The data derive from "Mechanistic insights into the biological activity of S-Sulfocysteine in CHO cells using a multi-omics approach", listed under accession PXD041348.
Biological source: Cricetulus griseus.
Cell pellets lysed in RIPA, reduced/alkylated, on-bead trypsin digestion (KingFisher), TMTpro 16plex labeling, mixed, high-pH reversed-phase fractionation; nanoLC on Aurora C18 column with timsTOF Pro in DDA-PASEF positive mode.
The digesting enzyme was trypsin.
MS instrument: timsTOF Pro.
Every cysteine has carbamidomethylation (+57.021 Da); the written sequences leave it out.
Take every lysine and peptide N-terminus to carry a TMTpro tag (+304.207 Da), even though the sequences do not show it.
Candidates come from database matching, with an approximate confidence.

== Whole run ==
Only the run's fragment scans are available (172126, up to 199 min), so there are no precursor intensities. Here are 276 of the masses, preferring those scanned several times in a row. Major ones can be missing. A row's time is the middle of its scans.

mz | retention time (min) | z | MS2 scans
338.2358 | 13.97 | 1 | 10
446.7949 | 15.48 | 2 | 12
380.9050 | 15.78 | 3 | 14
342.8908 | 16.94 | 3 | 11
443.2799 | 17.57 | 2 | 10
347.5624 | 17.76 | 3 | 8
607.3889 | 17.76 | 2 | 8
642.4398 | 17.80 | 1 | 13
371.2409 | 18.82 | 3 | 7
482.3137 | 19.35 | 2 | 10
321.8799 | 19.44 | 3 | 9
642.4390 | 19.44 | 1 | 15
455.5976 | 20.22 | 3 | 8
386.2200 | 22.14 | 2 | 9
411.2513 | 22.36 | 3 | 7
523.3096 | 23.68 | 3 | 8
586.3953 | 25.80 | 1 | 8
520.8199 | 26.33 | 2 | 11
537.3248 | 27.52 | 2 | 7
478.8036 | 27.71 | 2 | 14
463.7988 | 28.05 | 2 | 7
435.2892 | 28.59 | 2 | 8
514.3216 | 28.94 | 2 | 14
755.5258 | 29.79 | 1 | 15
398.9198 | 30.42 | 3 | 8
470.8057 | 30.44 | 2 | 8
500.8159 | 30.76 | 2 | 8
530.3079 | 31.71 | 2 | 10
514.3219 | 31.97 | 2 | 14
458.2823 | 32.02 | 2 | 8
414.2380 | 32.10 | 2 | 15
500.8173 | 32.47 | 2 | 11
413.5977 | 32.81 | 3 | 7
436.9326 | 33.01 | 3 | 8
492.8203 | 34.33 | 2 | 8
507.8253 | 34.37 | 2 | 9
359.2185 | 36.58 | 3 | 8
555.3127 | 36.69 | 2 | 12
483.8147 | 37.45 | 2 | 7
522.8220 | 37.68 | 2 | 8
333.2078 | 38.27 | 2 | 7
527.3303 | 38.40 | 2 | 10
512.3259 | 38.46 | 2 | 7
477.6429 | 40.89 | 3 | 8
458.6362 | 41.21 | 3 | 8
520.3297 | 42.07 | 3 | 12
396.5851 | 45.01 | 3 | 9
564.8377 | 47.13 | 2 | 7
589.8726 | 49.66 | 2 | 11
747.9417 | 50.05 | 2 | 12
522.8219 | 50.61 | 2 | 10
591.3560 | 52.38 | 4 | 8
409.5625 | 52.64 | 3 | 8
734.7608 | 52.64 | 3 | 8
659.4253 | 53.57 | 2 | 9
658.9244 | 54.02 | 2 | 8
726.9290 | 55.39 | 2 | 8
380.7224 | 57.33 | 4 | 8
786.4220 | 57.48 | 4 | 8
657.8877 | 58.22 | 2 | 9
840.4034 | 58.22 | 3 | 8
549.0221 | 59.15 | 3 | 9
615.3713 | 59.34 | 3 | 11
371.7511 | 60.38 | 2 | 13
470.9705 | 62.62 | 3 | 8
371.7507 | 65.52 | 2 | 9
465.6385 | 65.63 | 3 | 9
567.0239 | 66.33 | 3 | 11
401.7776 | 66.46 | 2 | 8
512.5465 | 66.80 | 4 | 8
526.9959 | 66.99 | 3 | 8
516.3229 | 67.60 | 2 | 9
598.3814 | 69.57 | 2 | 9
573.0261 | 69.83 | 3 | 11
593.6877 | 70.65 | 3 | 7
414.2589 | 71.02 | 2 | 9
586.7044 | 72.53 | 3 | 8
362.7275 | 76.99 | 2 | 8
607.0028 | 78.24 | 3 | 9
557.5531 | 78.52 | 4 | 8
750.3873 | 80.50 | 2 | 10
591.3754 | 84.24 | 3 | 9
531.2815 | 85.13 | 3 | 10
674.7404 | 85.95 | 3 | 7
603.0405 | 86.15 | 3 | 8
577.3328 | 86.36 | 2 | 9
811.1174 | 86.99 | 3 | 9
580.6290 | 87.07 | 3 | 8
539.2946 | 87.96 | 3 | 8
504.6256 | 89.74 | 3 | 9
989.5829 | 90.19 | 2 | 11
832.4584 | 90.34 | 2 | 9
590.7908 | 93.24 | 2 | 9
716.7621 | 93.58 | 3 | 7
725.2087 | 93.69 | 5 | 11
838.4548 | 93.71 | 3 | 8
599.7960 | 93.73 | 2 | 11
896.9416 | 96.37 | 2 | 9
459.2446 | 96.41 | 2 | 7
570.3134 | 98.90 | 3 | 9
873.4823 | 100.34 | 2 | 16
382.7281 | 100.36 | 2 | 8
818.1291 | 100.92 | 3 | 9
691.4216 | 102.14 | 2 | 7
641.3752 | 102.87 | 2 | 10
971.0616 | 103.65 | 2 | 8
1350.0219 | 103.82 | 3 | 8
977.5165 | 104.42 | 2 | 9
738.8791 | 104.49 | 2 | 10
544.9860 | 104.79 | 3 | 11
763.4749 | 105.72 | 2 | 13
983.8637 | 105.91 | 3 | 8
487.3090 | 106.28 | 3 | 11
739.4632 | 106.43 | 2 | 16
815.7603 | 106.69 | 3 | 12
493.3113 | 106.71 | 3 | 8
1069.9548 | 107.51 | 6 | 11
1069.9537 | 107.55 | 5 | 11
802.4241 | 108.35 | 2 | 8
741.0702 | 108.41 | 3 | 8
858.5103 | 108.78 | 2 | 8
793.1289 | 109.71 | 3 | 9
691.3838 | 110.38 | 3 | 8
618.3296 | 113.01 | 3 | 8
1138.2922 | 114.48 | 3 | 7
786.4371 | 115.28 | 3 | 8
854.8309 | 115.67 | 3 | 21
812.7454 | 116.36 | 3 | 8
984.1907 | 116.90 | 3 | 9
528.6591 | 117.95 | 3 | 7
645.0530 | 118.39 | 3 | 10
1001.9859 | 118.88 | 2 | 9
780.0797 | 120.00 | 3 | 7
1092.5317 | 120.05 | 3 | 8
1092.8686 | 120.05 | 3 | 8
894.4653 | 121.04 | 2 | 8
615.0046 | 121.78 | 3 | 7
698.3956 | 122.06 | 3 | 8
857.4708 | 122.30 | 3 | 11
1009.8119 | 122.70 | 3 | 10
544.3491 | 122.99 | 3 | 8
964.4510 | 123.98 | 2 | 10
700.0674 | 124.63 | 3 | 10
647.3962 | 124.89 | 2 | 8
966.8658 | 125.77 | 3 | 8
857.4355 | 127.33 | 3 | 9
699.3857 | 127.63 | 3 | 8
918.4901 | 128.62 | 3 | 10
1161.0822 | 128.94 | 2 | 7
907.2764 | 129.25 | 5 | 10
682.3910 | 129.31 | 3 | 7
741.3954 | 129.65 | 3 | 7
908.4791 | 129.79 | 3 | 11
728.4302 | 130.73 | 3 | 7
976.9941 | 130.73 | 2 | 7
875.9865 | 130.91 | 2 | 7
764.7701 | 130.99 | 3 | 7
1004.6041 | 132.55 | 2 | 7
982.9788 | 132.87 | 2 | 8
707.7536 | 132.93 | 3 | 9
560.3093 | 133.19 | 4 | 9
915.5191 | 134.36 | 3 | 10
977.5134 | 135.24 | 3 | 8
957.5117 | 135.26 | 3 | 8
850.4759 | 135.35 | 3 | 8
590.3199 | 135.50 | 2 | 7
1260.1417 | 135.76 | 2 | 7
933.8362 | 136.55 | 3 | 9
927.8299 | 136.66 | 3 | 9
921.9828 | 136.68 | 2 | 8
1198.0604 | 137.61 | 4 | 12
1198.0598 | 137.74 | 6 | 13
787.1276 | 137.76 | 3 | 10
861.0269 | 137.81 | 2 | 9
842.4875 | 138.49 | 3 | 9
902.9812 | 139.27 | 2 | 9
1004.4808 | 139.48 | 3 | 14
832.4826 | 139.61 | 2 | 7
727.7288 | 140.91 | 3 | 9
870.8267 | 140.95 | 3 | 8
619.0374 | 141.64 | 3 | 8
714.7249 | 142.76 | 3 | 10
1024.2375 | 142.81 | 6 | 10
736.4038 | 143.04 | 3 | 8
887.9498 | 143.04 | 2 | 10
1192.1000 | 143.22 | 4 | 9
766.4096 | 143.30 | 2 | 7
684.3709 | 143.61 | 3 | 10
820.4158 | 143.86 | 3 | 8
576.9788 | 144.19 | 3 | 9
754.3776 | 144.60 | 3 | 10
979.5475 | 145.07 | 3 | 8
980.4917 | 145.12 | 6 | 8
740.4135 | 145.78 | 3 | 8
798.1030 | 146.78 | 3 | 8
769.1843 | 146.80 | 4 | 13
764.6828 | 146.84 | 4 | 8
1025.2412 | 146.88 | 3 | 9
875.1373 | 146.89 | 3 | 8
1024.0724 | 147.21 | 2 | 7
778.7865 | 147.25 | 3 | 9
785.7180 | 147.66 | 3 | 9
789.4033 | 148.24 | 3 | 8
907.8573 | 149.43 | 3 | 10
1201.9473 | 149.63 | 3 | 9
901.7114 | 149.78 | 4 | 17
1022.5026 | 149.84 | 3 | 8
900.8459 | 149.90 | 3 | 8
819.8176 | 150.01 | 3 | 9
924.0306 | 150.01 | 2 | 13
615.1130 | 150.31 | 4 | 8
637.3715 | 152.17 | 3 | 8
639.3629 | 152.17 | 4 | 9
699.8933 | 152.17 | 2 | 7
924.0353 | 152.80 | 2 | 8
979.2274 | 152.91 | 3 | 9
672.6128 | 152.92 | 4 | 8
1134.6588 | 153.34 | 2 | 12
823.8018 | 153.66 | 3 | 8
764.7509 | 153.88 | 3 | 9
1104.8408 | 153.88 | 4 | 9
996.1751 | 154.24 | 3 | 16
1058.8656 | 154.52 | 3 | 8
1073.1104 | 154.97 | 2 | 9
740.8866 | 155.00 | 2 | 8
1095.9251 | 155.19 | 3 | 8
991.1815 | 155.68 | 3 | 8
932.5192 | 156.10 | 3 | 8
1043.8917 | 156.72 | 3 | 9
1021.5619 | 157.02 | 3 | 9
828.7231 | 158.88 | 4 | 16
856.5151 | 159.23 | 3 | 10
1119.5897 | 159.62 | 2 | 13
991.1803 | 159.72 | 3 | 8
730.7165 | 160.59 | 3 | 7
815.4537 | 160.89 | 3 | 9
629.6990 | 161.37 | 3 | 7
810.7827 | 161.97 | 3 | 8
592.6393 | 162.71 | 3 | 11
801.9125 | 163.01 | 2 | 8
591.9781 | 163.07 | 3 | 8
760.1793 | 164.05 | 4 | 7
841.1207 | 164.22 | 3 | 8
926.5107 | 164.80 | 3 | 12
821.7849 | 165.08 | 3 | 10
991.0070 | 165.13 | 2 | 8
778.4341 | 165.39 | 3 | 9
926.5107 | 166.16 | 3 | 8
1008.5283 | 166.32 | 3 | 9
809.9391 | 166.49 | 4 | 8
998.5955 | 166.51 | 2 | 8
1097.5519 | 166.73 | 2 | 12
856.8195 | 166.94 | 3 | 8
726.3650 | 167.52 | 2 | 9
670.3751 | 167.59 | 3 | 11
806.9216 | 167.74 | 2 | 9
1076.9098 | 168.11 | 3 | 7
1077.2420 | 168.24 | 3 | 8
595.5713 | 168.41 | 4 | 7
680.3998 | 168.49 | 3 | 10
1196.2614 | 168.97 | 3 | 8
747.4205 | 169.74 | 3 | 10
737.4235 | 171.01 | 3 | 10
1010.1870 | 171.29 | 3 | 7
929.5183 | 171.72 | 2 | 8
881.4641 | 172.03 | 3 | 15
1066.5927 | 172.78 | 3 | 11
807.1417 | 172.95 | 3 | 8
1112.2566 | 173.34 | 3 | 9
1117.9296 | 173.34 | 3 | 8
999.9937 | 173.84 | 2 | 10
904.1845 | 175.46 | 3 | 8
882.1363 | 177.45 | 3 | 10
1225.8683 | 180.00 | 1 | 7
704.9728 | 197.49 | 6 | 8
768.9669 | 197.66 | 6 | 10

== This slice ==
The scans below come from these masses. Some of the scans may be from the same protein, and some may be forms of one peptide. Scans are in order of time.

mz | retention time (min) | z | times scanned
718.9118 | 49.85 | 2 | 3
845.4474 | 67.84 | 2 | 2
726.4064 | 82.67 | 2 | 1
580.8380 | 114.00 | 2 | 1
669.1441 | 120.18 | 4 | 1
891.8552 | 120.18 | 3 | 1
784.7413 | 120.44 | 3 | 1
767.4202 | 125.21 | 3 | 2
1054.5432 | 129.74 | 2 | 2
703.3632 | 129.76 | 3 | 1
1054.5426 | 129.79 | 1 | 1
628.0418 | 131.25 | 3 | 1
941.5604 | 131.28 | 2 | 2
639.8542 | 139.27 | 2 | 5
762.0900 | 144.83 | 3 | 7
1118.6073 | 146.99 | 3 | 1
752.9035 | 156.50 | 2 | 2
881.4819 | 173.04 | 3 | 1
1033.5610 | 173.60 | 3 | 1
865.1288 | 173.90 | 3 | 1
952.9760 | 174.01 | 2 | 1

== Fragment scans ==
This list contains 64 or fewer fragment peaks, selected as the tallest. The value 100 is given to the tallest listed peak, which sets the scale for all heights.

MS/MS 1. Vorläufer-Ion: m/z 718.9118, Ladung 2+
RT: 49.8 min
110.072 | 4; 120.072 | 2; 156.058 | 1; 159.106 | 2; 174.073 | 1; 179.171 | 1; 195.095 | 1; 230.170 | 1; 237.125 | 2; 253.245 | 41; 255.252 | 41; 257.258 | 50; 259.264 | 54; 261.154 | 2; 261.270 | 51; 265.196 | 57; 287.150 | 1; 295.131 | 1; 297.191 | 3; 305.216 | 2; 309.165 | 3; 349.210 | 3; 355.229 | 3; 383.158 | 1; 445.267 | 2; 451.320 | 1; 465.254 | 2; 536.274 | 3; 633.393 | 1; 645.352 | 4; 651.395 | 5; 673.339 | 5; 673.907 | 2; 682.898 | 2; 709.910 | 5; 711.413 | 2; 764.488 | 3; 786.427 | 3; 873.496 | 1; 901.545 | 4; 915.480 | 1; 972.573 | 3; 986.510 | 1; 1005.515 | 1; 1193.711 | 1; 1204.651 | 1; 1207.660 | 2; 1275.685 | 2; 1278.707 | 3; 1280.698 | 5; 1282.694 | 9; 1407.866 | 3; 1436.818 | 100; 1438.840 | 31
Proposed peptides:
* CAHIEAK (confidence 90%)
From: Nucleosome assembly protein 1-like 4 (Nap1l4, A0A8C2MEZ2)
Peak identities:
ion	m/z
precursor	1436.818
b3	673.339
y3	651.395
precursor-H2O++	709.910
y5	901.545
immonium H	110.072
a3	645.352
y6	972.573
b4	786.427
y4	764.488
b2	536.274
b1	465.254
tag ion	305.216
y3-H2O	633.393
y1	451.320
b5	915.480
b6	986.510

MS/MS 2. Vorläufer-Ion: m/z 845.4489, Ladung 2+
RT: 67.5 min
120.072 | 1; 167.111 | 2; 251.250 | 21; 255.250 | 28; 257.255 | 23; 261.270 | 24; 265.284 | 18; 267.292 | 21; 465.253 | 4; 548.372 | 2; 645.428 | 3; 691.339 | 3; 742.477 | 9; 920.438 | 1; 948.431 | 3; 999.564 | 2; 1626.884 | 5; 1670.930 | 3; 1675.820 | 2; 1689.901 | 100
Proposed peptides:
* CPEPCPPPK (confidence 90%)
From: Small proline-rich protein 2H isoform X2 (LOC100754646, A0A9J7F751)
Peak identities:
ion	m/z
precursor	1689.901
y4	742.477
b1	465.253
b3	691.339
y3	645.428
b5	948.431
y6	999.564
y2	548.372

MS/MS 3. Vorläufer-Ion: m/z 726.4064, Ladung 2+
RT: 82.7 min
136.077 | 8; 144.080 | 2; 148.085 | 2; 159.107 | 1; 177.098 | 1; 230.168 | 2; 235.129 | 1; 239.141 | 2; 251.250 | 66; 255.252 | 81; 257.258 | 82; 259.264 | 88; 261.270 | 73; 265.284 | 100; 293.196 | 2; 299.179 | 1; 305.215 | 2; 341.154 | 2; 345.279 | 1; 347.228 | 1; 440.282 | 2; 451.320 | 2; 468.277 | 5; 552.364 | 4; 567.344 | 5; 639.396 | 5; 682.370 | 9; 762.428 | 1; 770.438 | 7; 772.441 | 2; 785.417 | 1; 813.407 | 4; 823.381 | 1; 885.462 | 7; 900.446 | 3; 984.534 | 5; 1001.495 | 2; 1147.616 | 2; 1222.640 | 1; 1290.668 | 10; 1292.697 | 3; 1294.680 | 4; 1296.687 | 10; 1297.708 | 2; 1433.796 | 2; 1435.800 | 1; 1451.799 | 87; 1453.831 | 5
Proposed peptides:
* YVDMSTK (confidence 90%)
From: ATP synthase peripheral stalk subunit OSCP, mitochondrial (Atp5po, A0A9J7FYF9)
Peak identities:
ion	m/z
precursor	1451.799
b3	682.370
immonium Y	136.077
y5	885.462
y4	770.438
y3	639.396
b1	468.277
y6	984.534
b2	567.344
b4	813.407
y2	552.364
b5	900.446
a1	440.282
y1	451.320
tag ion	305.215
b6	1001.495
a4	785.417

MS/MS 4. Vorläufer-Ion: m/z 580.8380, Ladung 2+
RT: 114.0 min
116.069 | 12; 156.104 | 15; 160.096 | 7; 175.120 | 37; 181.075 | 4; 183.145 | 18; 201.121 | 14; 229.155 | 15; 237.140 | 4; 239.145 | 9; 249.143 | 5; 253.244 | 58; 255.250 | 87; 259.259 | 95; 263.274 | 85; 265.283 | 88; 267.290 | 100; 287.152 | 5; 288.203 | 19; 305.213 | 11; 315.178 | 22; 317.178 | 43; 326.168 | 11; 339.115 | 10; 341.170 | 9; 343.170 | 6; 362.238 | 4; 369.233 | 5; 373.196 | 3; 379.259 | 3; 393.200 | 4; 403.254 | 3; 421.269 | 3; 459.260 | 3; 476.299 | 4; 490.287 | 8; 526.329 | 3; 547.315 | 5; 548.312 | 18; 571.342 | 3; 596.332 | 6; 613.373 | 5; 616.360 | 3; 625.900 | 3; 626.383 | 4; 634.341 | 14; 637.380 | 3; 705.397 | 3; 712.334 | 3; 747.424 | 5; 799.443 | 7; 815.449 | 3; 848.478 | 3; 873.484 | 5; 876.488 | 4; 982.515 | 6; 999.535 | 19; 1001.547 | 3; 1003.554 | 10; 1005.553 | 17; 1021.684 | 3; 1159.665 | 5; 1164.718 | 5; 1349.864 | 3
Proposed peptides: no reliable match

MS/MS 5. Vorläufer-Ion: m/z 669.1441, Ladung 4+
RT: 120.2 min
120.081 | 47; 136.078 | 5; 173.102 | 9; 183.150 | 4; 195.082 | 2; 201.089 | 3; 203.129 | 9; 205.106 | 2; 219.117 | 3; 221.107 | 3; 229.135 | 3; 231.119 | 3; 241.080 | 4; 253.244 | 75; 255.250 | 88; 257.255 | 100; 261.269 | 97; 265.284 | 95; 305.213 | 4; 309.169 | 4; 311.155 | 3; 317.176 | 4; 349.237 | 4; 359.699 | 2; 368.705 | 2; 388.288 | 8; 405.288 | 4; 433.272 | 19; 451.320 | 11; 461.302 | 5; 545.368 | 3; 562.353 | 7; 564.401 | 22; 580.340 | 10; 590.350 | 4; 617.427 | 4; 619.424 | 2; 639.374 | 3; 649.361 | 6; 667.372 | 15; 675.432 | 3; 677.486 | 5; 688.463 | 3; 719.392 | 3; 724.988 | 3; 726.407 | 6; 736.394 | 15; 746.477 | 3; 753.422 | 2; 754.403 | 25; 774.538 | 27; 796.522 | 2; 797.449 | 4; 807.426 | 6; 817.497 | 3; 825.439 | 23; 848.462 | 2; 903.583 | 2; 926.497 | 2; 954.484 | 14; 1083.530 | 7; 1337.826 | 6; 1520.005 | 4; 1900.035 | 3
Proposed peptides:
* QFSSAEEAALKEPIIK (confidence 99%)
From: Methylcrotonoyl-CoA carboxylase beta chain, mitochondrial (Mccc2, G3HIT4)
Peak identities:
ion	m/z
immonium F	120.081
y4	774.538
b4	754.403
b5	825.439
y2	564.401
b1	433.272
b4-H2O	736.394
b3	667.372
b6	954.484
y1	451.320
b2	580.340
b7	1083.530
a4	726.407
b5-H2O	807.426
b3-H2O	649.361
y3	677.486
tag ion	305.213
int. ALK	617.427
a5	797.449
y8	1520.005
int. ALKE	746.477
int. LKE	675.432
a3	639.374
y7++	724.988
b12	1900.035
int. AALK	688.463
y5	903.583

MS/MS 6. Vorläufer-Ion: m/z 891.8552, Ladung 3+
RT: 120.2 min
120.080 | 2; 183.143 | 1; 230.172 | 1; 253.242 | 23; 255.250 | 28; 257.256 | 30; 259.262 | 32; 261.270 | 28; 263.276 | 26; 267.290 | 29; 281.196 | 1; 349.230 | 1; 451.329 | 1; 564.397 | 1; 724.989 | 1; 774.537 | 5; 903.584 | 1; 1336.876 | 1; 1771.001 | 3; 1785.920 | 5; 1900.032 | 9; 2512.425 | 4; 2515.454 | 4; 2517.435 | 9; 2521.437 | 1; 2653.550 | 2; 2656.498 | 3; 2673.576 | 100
Same neutral mass as scan 5, at another charge and at about the same time. Recurring here: scan 5's b12, y2, y4, y5 and y7++.
Proposed peptides:
* QFSSAEEAALKEPIIK (confidence 90%)
From: Methylcrotonoyl-CoA carboxylase beta chain, mitochondrial (Mccc2, G3HIT4)
Peak identities:
ion	m/z
precursor	2673.576
b12	1900.032
y4	774.537
b11	1771.001
immonium F	120.080
y7++	724.989
y5	903.584
y2	564.397

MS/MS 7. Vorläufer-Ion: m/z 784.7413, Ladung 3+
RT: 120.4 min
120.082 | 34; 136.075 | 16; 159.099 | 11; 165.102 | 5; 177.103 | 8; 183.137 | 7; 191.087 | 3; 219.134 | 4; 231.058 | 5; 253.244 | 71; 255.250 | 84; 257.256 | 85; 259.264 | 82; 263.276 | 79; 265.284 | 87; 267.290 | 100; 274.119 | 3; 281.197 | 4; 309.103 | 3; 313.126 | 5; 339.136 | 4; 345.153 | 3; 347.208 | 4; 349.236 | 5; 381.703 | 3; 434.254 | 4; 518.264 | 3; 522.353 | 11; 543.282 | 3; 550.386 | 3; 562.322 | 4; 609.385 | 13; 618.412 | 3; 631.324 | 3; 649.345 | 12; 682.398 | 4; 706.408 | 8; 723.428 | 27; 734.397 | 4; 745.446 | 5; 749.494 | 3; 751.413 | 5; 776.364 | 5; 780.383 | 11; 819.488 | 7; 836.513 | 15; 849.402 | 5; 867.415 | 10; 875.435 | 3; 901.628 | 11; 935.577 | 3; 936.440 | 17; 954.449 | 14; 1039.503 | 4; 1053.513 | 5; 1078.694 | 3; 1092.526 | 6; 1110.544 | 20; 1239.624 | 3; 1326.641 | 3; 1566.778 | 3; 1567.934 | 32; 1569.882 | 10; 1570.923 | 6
Proposed peptides:
* EQSMSSVGFCVINSAK (confidence 99%)
From: Ganglioside-induced differentiation-associated protein 2 (H671_1g2041, A0A061ILA6)
Peak identities:
ion	m/z
immonium F	120.082
y4	723.428
b8	1110.544
b6-H2O	936.440
y5	836.513
b6	954.449
y3	609.385
b3	649.345
b4	780.383
y2	522.353
b5	867.415
y4-NH3	706.408
y5-NH3	819.488
b8-H2O	1092.526
b5-H2O	849.402
b7	1053.513
y11-H2O++	734.397
b1	434.254
y6	935.577

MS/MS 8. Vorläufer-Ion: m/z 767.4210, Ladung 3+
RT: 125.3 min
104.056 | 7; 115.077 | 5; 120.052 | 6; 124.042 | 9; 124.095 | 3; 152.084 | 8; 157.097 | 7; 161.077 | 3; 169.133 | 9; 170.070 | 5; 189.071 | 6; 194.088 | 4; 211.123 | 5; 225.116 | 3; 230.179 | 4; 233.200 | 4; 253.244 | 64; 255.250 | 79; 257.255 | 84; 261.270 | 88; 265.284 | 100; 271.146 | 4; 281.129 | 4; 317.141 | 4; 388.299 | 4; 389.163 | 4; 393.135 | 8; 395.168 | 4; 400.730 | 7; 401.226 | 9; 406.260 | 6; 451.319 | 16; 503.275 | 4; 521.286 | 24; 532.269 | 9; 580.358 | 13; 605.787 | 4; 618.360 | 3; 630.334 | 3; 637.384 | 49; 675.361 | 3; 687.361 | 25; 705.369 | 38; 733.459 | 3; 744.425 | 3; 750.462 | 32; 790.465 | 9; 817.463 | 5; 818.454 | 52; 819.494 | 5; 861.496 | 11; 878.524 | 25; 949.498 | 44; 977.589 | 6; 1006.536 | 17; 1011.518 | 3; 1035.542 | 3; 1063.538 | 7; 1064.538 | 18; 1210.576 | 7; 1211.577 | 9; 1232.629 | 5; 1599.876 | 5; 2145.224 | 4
Proposed peptides:
* TDPSIMGGM(ox)IVQIGEK (confidence 99%)
From: ATP synthase peripheral stalk subunit OSCP, mitochondrial (Atp5po, A0A9J7FYF9)
Peak identities:
ion	m/z
b5	818.454
y3	637.384
b6	949.498
b4	705.369
y4	750.462
y5	878.524
b4-H2O	687.361
b2	521.286
y1	451.319
y2	580.358
y5-NH3	861.496
a5	790.465
b9 isotope	1211.577
b9	1210.576
b8	1063.538
y6	977.589
b1	406.260
b13-CH4SO	1599.876
b2-H2O	503.275
a8	1035.542

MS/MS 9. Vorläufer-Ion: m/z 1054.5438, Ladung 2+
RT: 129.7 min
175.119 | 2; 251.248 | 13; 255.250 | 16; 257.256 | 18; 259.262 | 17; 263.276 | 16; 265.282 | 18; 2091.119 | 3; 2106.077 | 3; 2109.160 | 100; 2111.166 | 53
Proposed peptides:
* LVTDCVSAMNPDNVLR (confidence 60%)
* another sequence or form (confidence 40%)
From: 3'(2'),5'-bisphosphate nucleotidase 1 (Bpnt1, G3GRE0), if the peptide is right
Peak identities:
ion	m/z
y1	175.119

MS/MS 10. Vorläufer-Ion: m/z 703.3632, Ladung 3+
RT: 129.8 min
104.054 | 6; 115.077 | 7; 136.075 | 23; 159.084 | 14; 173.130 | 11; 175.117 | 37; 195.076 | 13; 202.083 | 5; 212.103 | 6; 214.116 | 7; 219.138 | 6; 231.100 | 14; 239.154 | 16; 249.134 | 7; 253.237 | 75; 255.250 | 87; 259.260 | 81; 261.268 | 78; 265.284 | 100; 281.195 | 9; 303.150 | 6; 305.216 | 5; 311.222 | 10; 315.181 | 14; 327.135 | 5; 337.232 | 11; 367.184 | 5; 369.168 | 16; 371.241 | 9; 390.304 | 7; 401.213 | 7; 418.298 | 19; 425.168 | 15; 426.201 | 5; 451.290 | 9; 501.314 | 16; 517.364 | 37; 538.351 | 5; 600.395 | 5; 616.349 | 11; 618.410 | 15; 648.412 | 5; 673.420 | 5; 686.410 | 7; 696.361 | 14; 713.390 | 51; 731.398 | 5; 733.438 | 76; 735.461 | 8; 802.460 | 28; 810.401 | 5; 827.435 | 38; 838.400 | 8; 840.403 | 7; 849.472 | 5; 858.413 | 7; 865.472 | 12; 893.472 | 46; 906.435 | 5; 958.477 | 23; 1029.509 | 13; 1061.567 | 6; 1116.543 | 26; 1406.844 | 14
Proposed peptides:
* LVTDCVSAMNPDNVLR (confidence 99%)
From: 3'(2'),5'-bisphosphate nucleotidase 1 (Bpnt1, G3GRE0)
Peak identities:
ion	m/z
b4	733.438
y6	713.390
b5	893.472
y7	827.435
b2	517.364
y1	175.117
y10	1116.543
y8	958.477
b1	418.298
y4	501.314
b3	618.410
y6-NH3	696.361
y9	1029.509
a5	865.472
y5	616.349
a1	390.304
immonium M	104.054
b7-H2O	1061.567
tag ion	305.216
y7-NH3	810.401
b3-H2O	600.395

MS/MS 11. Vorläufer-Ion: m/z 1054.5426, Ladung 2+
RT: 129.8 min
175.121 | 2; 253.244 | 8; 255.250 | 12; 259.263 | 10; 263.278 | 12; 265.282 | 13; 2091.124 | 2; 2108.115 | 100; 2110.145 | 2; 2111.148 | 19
Proposed peptides:
* LVTDCVSAMNPDNVLR (confidence 60%)
* another sequence or form (confidence 40%)
From: 3'(2'),5'-bisphosphate nucleotidase 1 (Bpnt1, G3GRE0), if the peptide is right
Peak identities:
ion	m/z
y1	175.121

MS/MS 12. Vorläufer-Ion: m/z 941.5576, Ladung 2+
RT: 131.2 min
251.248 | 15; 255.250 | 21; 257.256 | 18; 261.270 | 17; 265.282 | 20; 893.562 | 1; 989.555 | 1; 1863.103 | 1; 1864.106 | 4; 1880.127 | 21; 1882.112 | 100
Proposed peptides:
* SALNEAVLSELK (confidence 60%)
* another sequence or form (confidence 40%)
From: ATP synthase peripheral stalk subunit OSCP, mitochondrial (Atp5po, A0A9J7FYF9), if the peptide is right
Peak identities:
ion	m/z
precursor	1882.112
b7	989.555
y5	893.562

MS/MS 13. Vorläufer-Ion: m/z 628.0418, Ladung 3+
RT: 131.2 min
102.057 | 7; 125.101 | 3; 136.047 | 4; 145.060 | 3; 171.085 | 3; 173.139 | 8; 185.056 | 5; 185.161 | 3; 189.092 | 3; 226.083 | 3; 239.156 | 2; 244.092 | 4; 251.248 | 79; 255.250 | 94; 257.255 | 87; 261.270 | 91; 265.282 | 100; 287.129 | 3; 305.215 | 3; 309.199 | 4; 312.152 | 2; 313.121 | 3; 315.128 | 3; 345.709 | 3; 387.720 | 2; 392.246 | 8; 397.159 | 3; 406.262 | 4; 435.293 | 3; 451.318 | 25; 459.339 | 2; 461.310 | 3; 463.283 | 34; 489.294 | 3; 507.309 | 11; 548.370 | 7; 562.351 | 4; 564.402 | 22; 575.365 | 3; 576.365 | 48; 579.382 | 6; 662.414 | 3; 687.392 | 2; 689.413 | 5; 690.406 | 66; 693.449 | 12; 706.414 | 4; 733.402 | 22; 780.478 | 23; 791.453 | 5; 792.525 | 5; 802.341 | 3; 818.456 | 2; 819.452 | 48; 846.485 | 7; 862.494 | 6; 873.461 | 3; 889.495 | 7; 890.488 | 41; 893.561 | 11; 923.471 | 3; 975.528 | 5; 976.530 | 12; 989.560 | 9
Proposed peptides:
* SALNEAVLSELK (confidence 99%)
From: ATP synthase peripheral stalk subunit OSCP, mitochondrial (Atp5po, A0A9J7FYF9)
Peak identities:
ion	m/z
b4	690.406
b3	576.365
b5	819.452
b6	890.488
b2	463.283
y1	451.318
y4	780.478
y2	564.402
y3	693.449
y5	893.561
b7	989.560
b1	392.246
a3	548.370
a6	862.494
a5	791.453
a4	662.414
a2	435.293
b6-NH3	873.461
int. NEA	315.128
tag ion	305.215

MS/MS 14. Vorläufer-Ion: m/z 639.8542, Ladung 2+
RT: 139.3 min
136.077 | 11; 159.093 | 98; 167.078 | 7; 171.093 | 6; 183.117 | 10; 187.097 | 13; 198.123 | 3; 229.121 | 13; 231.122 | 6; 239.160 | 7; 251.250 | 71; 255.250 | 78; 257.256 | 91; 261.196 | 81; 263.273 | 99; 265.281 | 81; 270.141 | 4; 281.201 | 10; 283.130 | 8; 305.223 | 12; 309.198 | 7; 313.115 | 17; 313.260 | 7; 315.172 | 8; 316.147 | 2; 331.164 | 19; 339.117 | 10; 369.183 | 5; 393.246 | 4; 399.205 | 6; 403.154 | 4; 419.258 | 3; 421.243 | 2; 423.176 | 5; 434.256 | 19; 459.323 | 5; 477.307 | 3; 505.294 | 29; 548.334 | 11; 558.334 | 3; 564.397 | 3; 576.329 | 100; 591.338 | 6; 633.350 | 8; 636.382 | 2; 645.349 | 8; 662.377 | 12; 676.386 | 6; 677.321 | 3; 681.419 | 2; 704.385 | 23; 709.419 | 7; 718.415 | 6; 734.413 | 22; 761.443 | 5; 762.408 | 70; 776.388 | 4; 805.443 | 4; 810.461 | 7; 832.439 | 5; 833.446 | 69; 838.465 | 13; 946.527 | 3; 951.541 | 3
Proposed peptides:
* EAAWAISNL (confidence 95%)
From: Importin subunit alpha-4 isoform X3 (Kpna3, A0A9J7J5Y7)
Peak identities:
ion	m/z
b3	576.329
immonium W	159.093
b4	762.408
b5	833.446
b2	505.294
a4	734.413
b1	434.256
a3	548.334
b6	946.527
y3-NH3	316.147

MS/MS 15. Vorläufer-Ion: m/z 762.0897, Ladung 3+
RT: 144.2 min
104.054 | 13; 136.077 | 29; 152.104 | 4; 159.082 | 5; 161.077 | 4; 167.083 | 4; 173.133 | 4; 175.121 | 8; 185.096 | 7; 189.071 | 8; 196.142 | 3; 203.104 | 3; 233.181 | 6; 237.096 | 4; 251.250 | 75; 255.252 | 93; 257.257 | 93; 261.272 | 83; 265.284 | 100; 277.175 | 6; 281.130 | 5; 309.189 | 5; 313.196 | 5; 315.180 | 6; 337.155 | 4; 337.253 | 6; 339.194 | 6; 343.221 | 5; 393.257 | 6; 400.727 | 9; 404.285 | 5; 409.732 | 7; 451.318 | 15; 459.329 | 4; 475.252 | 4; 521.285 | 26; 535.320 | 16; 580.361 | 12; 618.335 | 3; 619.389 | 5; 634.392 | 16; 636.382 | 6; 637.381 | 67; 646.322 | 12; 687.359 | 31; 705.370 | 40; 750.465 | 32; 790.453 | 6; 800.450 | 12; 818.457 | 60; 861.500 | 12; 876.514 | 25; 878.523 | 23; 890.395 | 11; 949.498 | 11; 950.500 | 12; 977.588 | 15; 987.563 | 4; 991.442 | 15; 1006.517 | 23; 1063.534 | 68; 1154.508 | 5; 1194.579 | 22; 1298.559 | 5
Against scan 8, the neutral mass is about 15.99 Da lighter. Recurring here: that scan's b6, b8, y1, y2, y3, y4, y5 and y6. Shifted by that mass: scan 8's b9 to 1194.579.
Proposed peptides:
* TDPSIMGGMIVQIGEK (confidence 99%)
From: ATP synthase peripheral stalk subunit OSCP, mitochondrial (Atp5po, A0A9J7FYF9)
Peak identities:
ion	m/z
b8	1063.534
y3	637.381
b5	818.457
b4	705.370
y4	750.465
b4-H2O	687.359
b2	521.285
y5	878.523
b7	1006.517
b9	1194.579
y1	451.318
y6	977.588
immonium M	104.054
y2	580.361
b6 isotope	950.500
y5-NH3	861.500
b5-H2O	800.450
b6	949.498
y12++	790.453
b3	618.335
Looks chimeric with: VMVELLGSYTEDNASQAR, 3+, precursor 763.06. Ions: b2 535.320, b3 634.392, y6 646.322, b5 876.514, y8 890.395, y9 991.442, y10 1154.508, y12 1298.559

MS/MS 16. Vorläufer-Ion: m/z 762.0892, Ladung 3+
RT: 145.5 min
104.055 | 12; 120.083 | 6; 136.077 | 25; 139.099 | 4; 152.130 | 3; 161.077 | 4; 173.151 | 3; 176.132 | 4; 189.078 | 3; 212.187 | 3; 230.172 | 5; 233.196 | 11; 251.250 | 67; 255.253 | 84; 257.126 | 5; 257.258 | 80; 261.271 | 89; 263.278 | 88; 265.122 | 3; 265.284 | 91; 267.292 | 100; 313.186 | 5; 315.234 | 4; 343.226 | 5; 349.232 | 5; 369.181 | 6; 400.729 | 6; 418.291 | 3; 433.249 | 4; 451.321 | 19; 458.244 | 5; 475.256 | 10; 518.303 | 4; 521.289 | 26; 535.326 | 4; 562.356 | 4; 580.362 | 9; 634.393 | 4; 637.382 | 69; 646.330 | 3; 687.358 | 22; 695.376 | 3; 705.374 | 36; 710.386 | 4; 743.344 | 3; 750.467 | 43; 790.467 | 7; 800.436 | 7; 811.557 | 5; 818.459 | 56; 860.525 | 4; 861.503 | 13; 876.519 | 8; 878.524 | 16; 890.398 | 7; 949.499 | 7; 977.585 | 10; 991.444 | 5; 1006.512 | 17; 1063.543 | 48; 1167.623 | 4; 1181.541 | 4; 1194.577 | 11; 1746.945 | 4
The same precursor as scan 15. The peaks in common include scan 15's b8, b9, y1, y2, y3, y4, y5 and y6.
Proposed peptides:
* TDPSIMGGMIVQIGEK (confidence 99%)
From: ATP synthase peripheral stalk subunit OSCP, mitochondrial (Atp5po, A0A9J7FYF9)
Peak identities:
ion	m/z
y3	637.382
b5	818.459
b8	1063.543
y4	750.467
b4	705.374
b2	521.289
b4-H2O	687.358
y1	451.321
b7	1006.512
y5	878.524
y5-NH3	861.503
immonium M	104.055
b9	1194.577
y6	977.585
y2	580.362
b5-H2O	800.436
a5	790.467
b6	949.499
y2-H2O	562.356
y14-NH3	1746.945
y5-H2O	860.525

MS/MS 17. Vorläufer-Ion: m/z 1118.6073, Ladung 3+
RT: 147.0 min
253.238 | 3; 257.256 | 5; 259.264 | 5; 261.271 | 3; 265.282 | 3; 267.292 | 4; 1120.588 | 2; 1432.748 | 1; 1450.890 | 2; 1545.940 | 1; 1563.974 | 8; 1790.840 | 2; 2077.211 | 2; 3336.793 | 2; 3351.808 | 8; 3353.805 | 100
Proposed peptides:
* YKPAPLATLPSTLDPAEYDLSPETR (confidence 60%)
* another sequence or form (confidence 40%)
From: NADH dehydrogenase [ubiquinone] 1 beta subcomplex subunit 4 (Ndufb4, G3HAI5), if the peptide is right
Peak identities:
ion	m/z
precursor	3353.805
b9	1563.974
b14	2077.211
b8	1450.890
y16	1790.840
b9-H2O	1545.940

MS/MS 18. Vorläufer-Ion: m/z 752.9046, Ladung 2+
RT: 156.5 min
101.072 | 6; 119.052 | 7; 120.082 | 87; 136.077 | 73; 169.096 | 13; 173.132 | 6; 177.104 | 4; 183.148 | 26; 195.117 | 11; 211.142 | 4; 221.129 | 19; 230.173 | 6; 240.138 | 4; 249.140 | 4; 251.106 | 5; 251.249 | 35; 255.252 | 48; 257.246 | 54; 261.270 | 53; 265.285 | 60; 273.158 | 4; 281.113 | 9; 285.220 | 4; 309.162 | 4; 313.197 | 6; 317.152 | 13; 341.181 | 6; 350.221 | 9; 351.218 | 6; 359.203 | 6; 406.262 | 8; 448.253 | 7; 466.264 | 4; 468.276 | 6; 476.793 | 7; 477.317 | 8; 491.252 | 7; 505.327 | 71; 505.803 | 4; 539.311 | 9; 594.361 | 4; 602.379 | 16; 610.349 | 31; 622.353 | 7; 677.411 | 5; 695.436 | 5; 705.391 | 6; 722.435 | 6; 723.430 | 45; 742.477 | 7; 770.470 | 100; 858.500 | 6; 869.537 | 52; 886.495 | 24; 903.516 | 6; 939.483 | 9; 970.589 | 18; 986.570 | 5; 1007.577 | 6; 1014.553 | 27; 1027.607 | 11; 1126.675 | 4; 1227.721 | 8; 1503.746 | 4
Proposed peptides:
* YAALYQPLFD (confidence 99%)
From: Nucleosome assembly protein 1-like 4 (Nap1l4, A0A8C2MEZ2)
Peak identities:
ion	m/z
immonium F	120.082
immonium Y	136.077
b4	723.430
b3	610.349
b6	1014.553
b5	886.495
b2	539.311
y2	281.113
y4	491.252
a5	858.500
b1	468.276
immonium Q	101.072
a4	695.436

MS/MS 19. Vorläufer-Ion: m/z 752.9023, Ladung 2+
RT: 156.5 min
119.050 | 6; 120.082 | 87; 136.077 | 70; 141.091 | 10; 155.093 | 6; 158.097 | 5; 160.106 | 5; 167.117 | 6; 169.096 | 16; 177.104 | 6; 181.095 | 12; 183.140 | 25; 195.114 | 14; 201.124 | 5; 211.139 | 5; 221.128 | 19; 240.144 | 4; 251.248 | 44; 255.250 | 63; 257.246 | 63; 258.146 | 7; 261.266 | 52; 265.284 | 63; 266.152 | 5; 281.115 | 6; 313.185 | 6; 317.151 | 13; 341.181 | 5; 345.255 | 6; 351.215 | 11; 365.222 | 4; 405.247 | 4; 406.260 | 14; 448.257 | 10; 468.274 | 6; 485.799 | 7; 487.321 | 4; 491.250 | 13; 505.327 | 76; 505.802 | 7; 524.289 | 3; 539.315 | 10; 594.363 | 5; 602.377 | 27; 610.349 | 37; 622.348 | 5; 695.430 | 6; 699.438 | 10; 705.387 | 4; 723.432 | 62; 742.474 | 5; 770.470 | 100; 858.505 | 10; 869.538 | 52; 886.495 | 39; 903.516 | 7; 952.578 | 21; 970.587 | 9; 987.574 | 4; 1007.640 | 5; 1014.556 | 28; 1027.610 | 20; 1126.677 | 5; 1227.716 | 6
Same precursor as scan 18 and at about the same time. Shared peaks include that scan's b1, b2, b3, b4, b5, b6, y2 and y4.
Proposed peptides:
* YAALYQPLFD (confidence 99%)
From: Nucleosome assembly protein 1-like 4 (Nap1l4, A0A8C2MEZ2)
Peak identities:
ion	m/z
immonium F	120.082
immonium Y	136.077
b4	723.432
b5	886.495
b3	610.349
b6	1014.556
y4	491.250
b2	539.315
a5	858.505
b1	468.274
y2	281.115

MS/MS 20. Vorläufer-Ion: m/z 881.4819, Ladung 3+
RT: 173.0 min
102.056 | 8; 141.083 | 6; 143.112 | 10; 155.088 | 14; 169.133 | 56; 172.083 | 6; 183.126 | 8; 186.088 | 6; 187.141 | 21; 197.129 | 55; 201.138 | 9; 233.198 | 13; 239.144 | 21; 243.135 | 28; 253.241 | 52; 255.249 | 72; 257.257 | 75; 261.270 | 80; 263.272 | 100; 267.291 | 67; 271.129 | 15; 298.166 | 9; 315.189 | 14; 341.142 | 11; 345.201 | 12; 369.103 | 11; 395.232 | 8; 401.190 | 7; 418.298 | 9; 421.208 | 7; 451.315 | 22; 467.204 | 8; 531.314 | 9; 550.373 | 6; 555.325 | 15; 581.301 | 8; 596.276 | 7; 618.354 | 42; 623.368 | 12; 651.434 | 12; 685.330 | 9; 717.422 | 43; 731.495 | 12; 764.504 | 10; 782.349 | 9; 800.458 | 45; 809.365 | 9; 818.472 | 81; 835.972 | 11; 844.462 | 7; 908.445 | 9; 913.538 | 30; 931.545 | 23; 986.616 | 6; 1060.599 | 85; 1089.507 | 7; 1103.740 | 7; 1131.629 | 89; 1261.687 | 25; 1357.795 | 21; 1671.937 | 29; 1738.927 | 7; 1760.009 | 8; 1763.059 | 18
Proposed peptides:
* AQNVTLEAILQNATSDNPVVQL (confidence 90%)
From: Importin subunit alpha-4 isoform X3 (Kpna3, A0A9J7J5Y7)
Peak identities:
ion	m/z
b8	1131.629
b7	1060.599
b5	818.472
b5-H2O	800.458
b4	717.422
b3	618.354
b6-H2O	913.538
y2-NH3	243.135
b6	931.545
b10	1357.795
immonium E	102.056

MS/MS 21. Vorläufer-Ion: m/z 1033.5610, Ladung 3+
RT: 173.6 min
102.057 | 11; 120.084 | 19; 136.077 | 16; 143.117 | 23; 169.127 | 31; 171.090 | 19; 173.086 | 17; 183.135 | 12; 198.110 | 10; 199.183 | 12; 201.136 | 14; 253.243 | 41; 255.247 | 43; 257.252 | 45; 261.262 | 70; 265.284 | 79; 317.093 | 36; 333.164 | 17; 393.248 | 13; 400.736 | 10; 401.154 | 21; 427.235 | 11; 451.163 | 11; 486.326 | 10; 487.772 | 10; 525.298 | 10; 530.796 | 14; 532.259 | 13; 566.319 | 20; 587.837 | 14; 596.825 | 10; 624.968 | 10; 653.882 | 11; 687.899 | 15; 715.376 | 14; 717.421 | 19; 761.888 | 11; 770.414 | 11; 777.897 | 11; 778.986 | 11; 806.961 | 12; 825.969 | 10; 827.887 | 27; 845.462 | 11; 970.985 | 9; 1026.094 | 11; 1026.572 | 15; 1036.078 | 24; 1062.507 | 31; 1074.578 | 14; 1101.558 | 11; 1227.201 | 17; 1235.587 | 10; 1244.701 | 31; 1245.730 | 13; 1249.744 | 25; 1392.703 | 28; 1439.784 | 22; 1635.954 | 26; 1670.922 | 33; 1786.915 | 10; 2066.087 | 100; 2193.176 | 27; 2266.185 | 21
Proposed peptides:
* AQNVTLEAILQNATSDNPVVQLSAVQA (confidence 55%)
* another sequence or form (confidence 45%)
From: Importin subunit alpha-4 isoform X3 (Kpna3, A0A9J7J5Y7), if the peptide is right
Peak identities:
ion	m/z
b13	1670.922
b9	1244.701
b19-H2O	2266.185
b4	717.421

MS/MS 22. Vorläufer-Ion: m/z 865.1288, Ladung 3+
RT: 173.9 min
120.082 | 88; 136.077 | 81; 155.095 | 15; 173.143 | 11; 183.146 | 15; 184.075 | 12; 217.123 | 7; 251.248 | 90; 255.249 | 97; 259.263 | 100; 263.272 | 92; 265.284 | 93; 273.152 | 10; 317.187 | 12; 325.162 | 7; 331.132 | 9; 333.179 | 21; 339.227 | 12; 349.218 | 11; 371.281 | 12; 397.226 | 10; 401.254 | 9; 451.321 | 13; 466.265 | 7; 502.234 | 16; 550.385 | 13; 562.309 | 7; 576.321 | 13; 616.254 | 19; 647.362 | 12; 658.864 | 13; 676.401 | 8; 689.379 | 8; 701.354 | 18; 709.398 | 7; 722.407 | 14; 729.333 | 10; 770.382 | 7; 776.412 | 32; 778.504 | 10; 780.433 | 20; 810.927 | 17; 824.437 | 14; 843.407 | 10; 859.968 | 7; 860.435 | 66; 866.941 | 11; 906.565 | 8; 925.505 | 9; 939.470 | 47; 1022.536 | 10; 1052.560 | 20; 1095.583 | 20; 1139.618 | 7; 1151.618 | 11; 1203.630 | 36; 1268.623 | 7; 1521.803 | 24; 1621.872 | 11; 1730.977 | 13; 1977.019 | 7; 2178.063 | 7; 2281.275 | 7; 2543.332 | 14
Proposed peptides:
* DQVEYLVQQNVIPPFCNLL (confidence 90%)
From: Importin subunit alpha-4 isoform X3 (Kpna3, A0A9J7J5Y7)
Peak identities:
ion	m/z
immonium F	120.082
immonium Y	136.077
y7	860.435
b5	939.470
b4	776.412
b10	1521.803
b6	1052.560
int. PPFCN	616.254
y4-NH3	502.234
b3	647.362
b7	1151.618
y7-NH3	843.407

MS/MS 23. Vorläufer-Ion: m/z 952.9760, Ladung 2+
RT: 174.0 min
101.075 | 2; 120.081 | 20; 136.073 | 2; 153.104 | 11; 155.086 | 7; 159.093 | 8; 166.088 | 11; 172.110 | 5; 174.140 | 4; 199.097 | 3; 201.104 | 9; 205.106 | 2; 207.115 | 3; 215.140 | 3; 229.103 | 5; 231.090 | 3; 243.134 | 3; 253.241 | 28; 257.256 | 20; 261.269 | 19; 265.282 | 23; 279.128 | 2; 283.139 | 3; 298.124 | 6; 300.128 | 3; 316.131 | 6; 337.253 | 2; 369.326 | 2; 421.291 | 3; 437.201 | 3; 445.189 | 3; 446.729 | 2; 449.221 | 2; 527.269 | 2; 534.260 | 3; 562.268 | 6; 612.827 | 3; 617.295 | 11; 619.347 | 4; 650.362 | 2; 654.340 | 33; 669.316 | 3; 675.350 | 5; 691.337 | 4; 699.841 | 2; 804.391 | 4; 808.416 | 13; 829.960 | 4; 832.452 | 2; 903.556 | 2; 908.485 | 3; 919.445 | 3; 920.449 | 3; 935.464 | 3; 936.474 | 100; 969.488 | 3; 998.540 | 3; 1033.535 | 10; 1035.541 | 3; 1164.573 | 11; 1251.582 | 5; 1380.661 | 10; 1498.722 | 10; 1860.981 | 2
Proposed peptides:
* FSDPGQPMSFVLEF (confidence 99%)
From: Nucleosome assembly protein 1-like 4 (Nap1l4, A0A8C2MEZ2)
Peak identities:
ion	m/z
b6	936.474
b3	654.340
immonium F	120.081
b5	808.416
b8	1164.573
y1	166.088
b7	1033.535
b10-H2O	1380.661
int. PM-CO	201.104
int. PMS	316.131
int. PMS-H2O	298.124
int. PMSFV	562.268
b9	1251.582
int. PM	229.103
int. PMSFVL	675.350
b6-NH3 isotope	920.449
int. LE-CO	215.140
y8	969.488
a6	908.485
int. LE	243.134
b6-NH3	919.445
int. PGQ	283.139

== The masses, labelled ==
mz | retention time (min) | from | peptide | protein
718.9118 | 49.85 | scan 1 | CAHIEAK | Nap1l4
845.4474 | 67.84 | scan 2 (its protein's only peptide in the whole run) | CPEPCPPPK | Small proline-rich protein 2H isoform X2 (A0A9J7F751) (rests on one peptide)
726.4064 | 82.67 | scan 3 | YVDMSTK | Atp5po
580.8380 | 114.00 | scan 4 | unlabelled | -
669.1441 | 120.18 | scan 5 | QFSSAEEAALKEPIIK | Mccc2
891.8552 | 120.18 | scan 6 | QFSSAEEAALKEPIIK | Mccc2
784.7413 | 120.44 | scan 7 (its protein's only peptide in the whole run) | EQSMSSVGFCVINSAK | Ganglioside-induced differentiation-associated protein 2 (A0A061ILA6) (rests on one peptide)
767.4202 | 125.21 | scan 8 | TDPSIMGGM(ox)IVQIGEK | Atp5po
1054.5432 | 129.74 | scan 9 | LVTDCVSAMNPDNVLR (uncertain) | Bpnt1, if the peptide is right
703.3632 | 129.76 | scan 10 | LVTDCVSAMNPDNVLR | Bpnt1
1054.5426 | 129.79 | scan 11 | LVTDCVSAMNPDNVLR (uncertain) | Bpnt1, if the peptide is right
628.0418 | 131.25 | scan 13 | SALNEAVLSELK | Atp5po
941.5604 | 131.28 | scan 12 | SALNEAVLSELK (uncertain) | Atp5po, if the peptide is right
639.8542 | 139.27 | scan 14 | EAAWAISNL | Kpna3
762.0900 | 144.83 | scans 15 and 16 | TDPSIMGGMIVQIGEK | Atp5po
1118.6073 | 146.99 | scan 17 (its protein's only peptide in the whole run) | YKPAPLATLPSTLDPAEYDLSPETR (uncertain) | Ndufb4, if the peptide is right (rests on one peptide)
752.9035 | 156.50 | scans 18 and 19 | YAALYQPLFD | Nap1l4
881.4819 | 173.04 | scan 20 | AQNVTLEAILQNATSDNPVVQL | Kpna3
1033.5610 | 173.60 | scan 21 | AQNVTLEAILQNATSDNPVVQLSAVQA (uncertain) | Kpna3, if the peptide is right
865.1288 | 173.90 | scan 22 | DQVEYLVQQNVIPPFCNLL | Kpna3
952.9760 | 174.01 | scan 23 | FSDPGQPMSFVLEF | Nap1l4

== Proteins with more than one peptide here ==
- Scans 1, 18, 19 and 23: 3 peptides of Nucleosome assembly protein 1-like 4 (Nap1l4, A0A8C2MEZ2). These scans cover residues 77-83, 95-104 and 195-208 of its 386 residues.
- Scans 3, 8, 13, 15 and 16: 3 peptides of ATP synthase peripheral stalk subunit OSCP, mitochondrial (Atp5po, A0A9J7FYF9). These scans cover residues 190-201 and 220-242 of its 256 residues. Scan 12 may belong here too.
- Scans 14, 20 and 22: 3 peptides of Importin subunit alpha-4 isoform X3 (Kpna3, A0A9J7J5Y7). These scans cover residues 150-171, 469-477 and 484-502 of its 603 residues. Scan 21 may belong here too.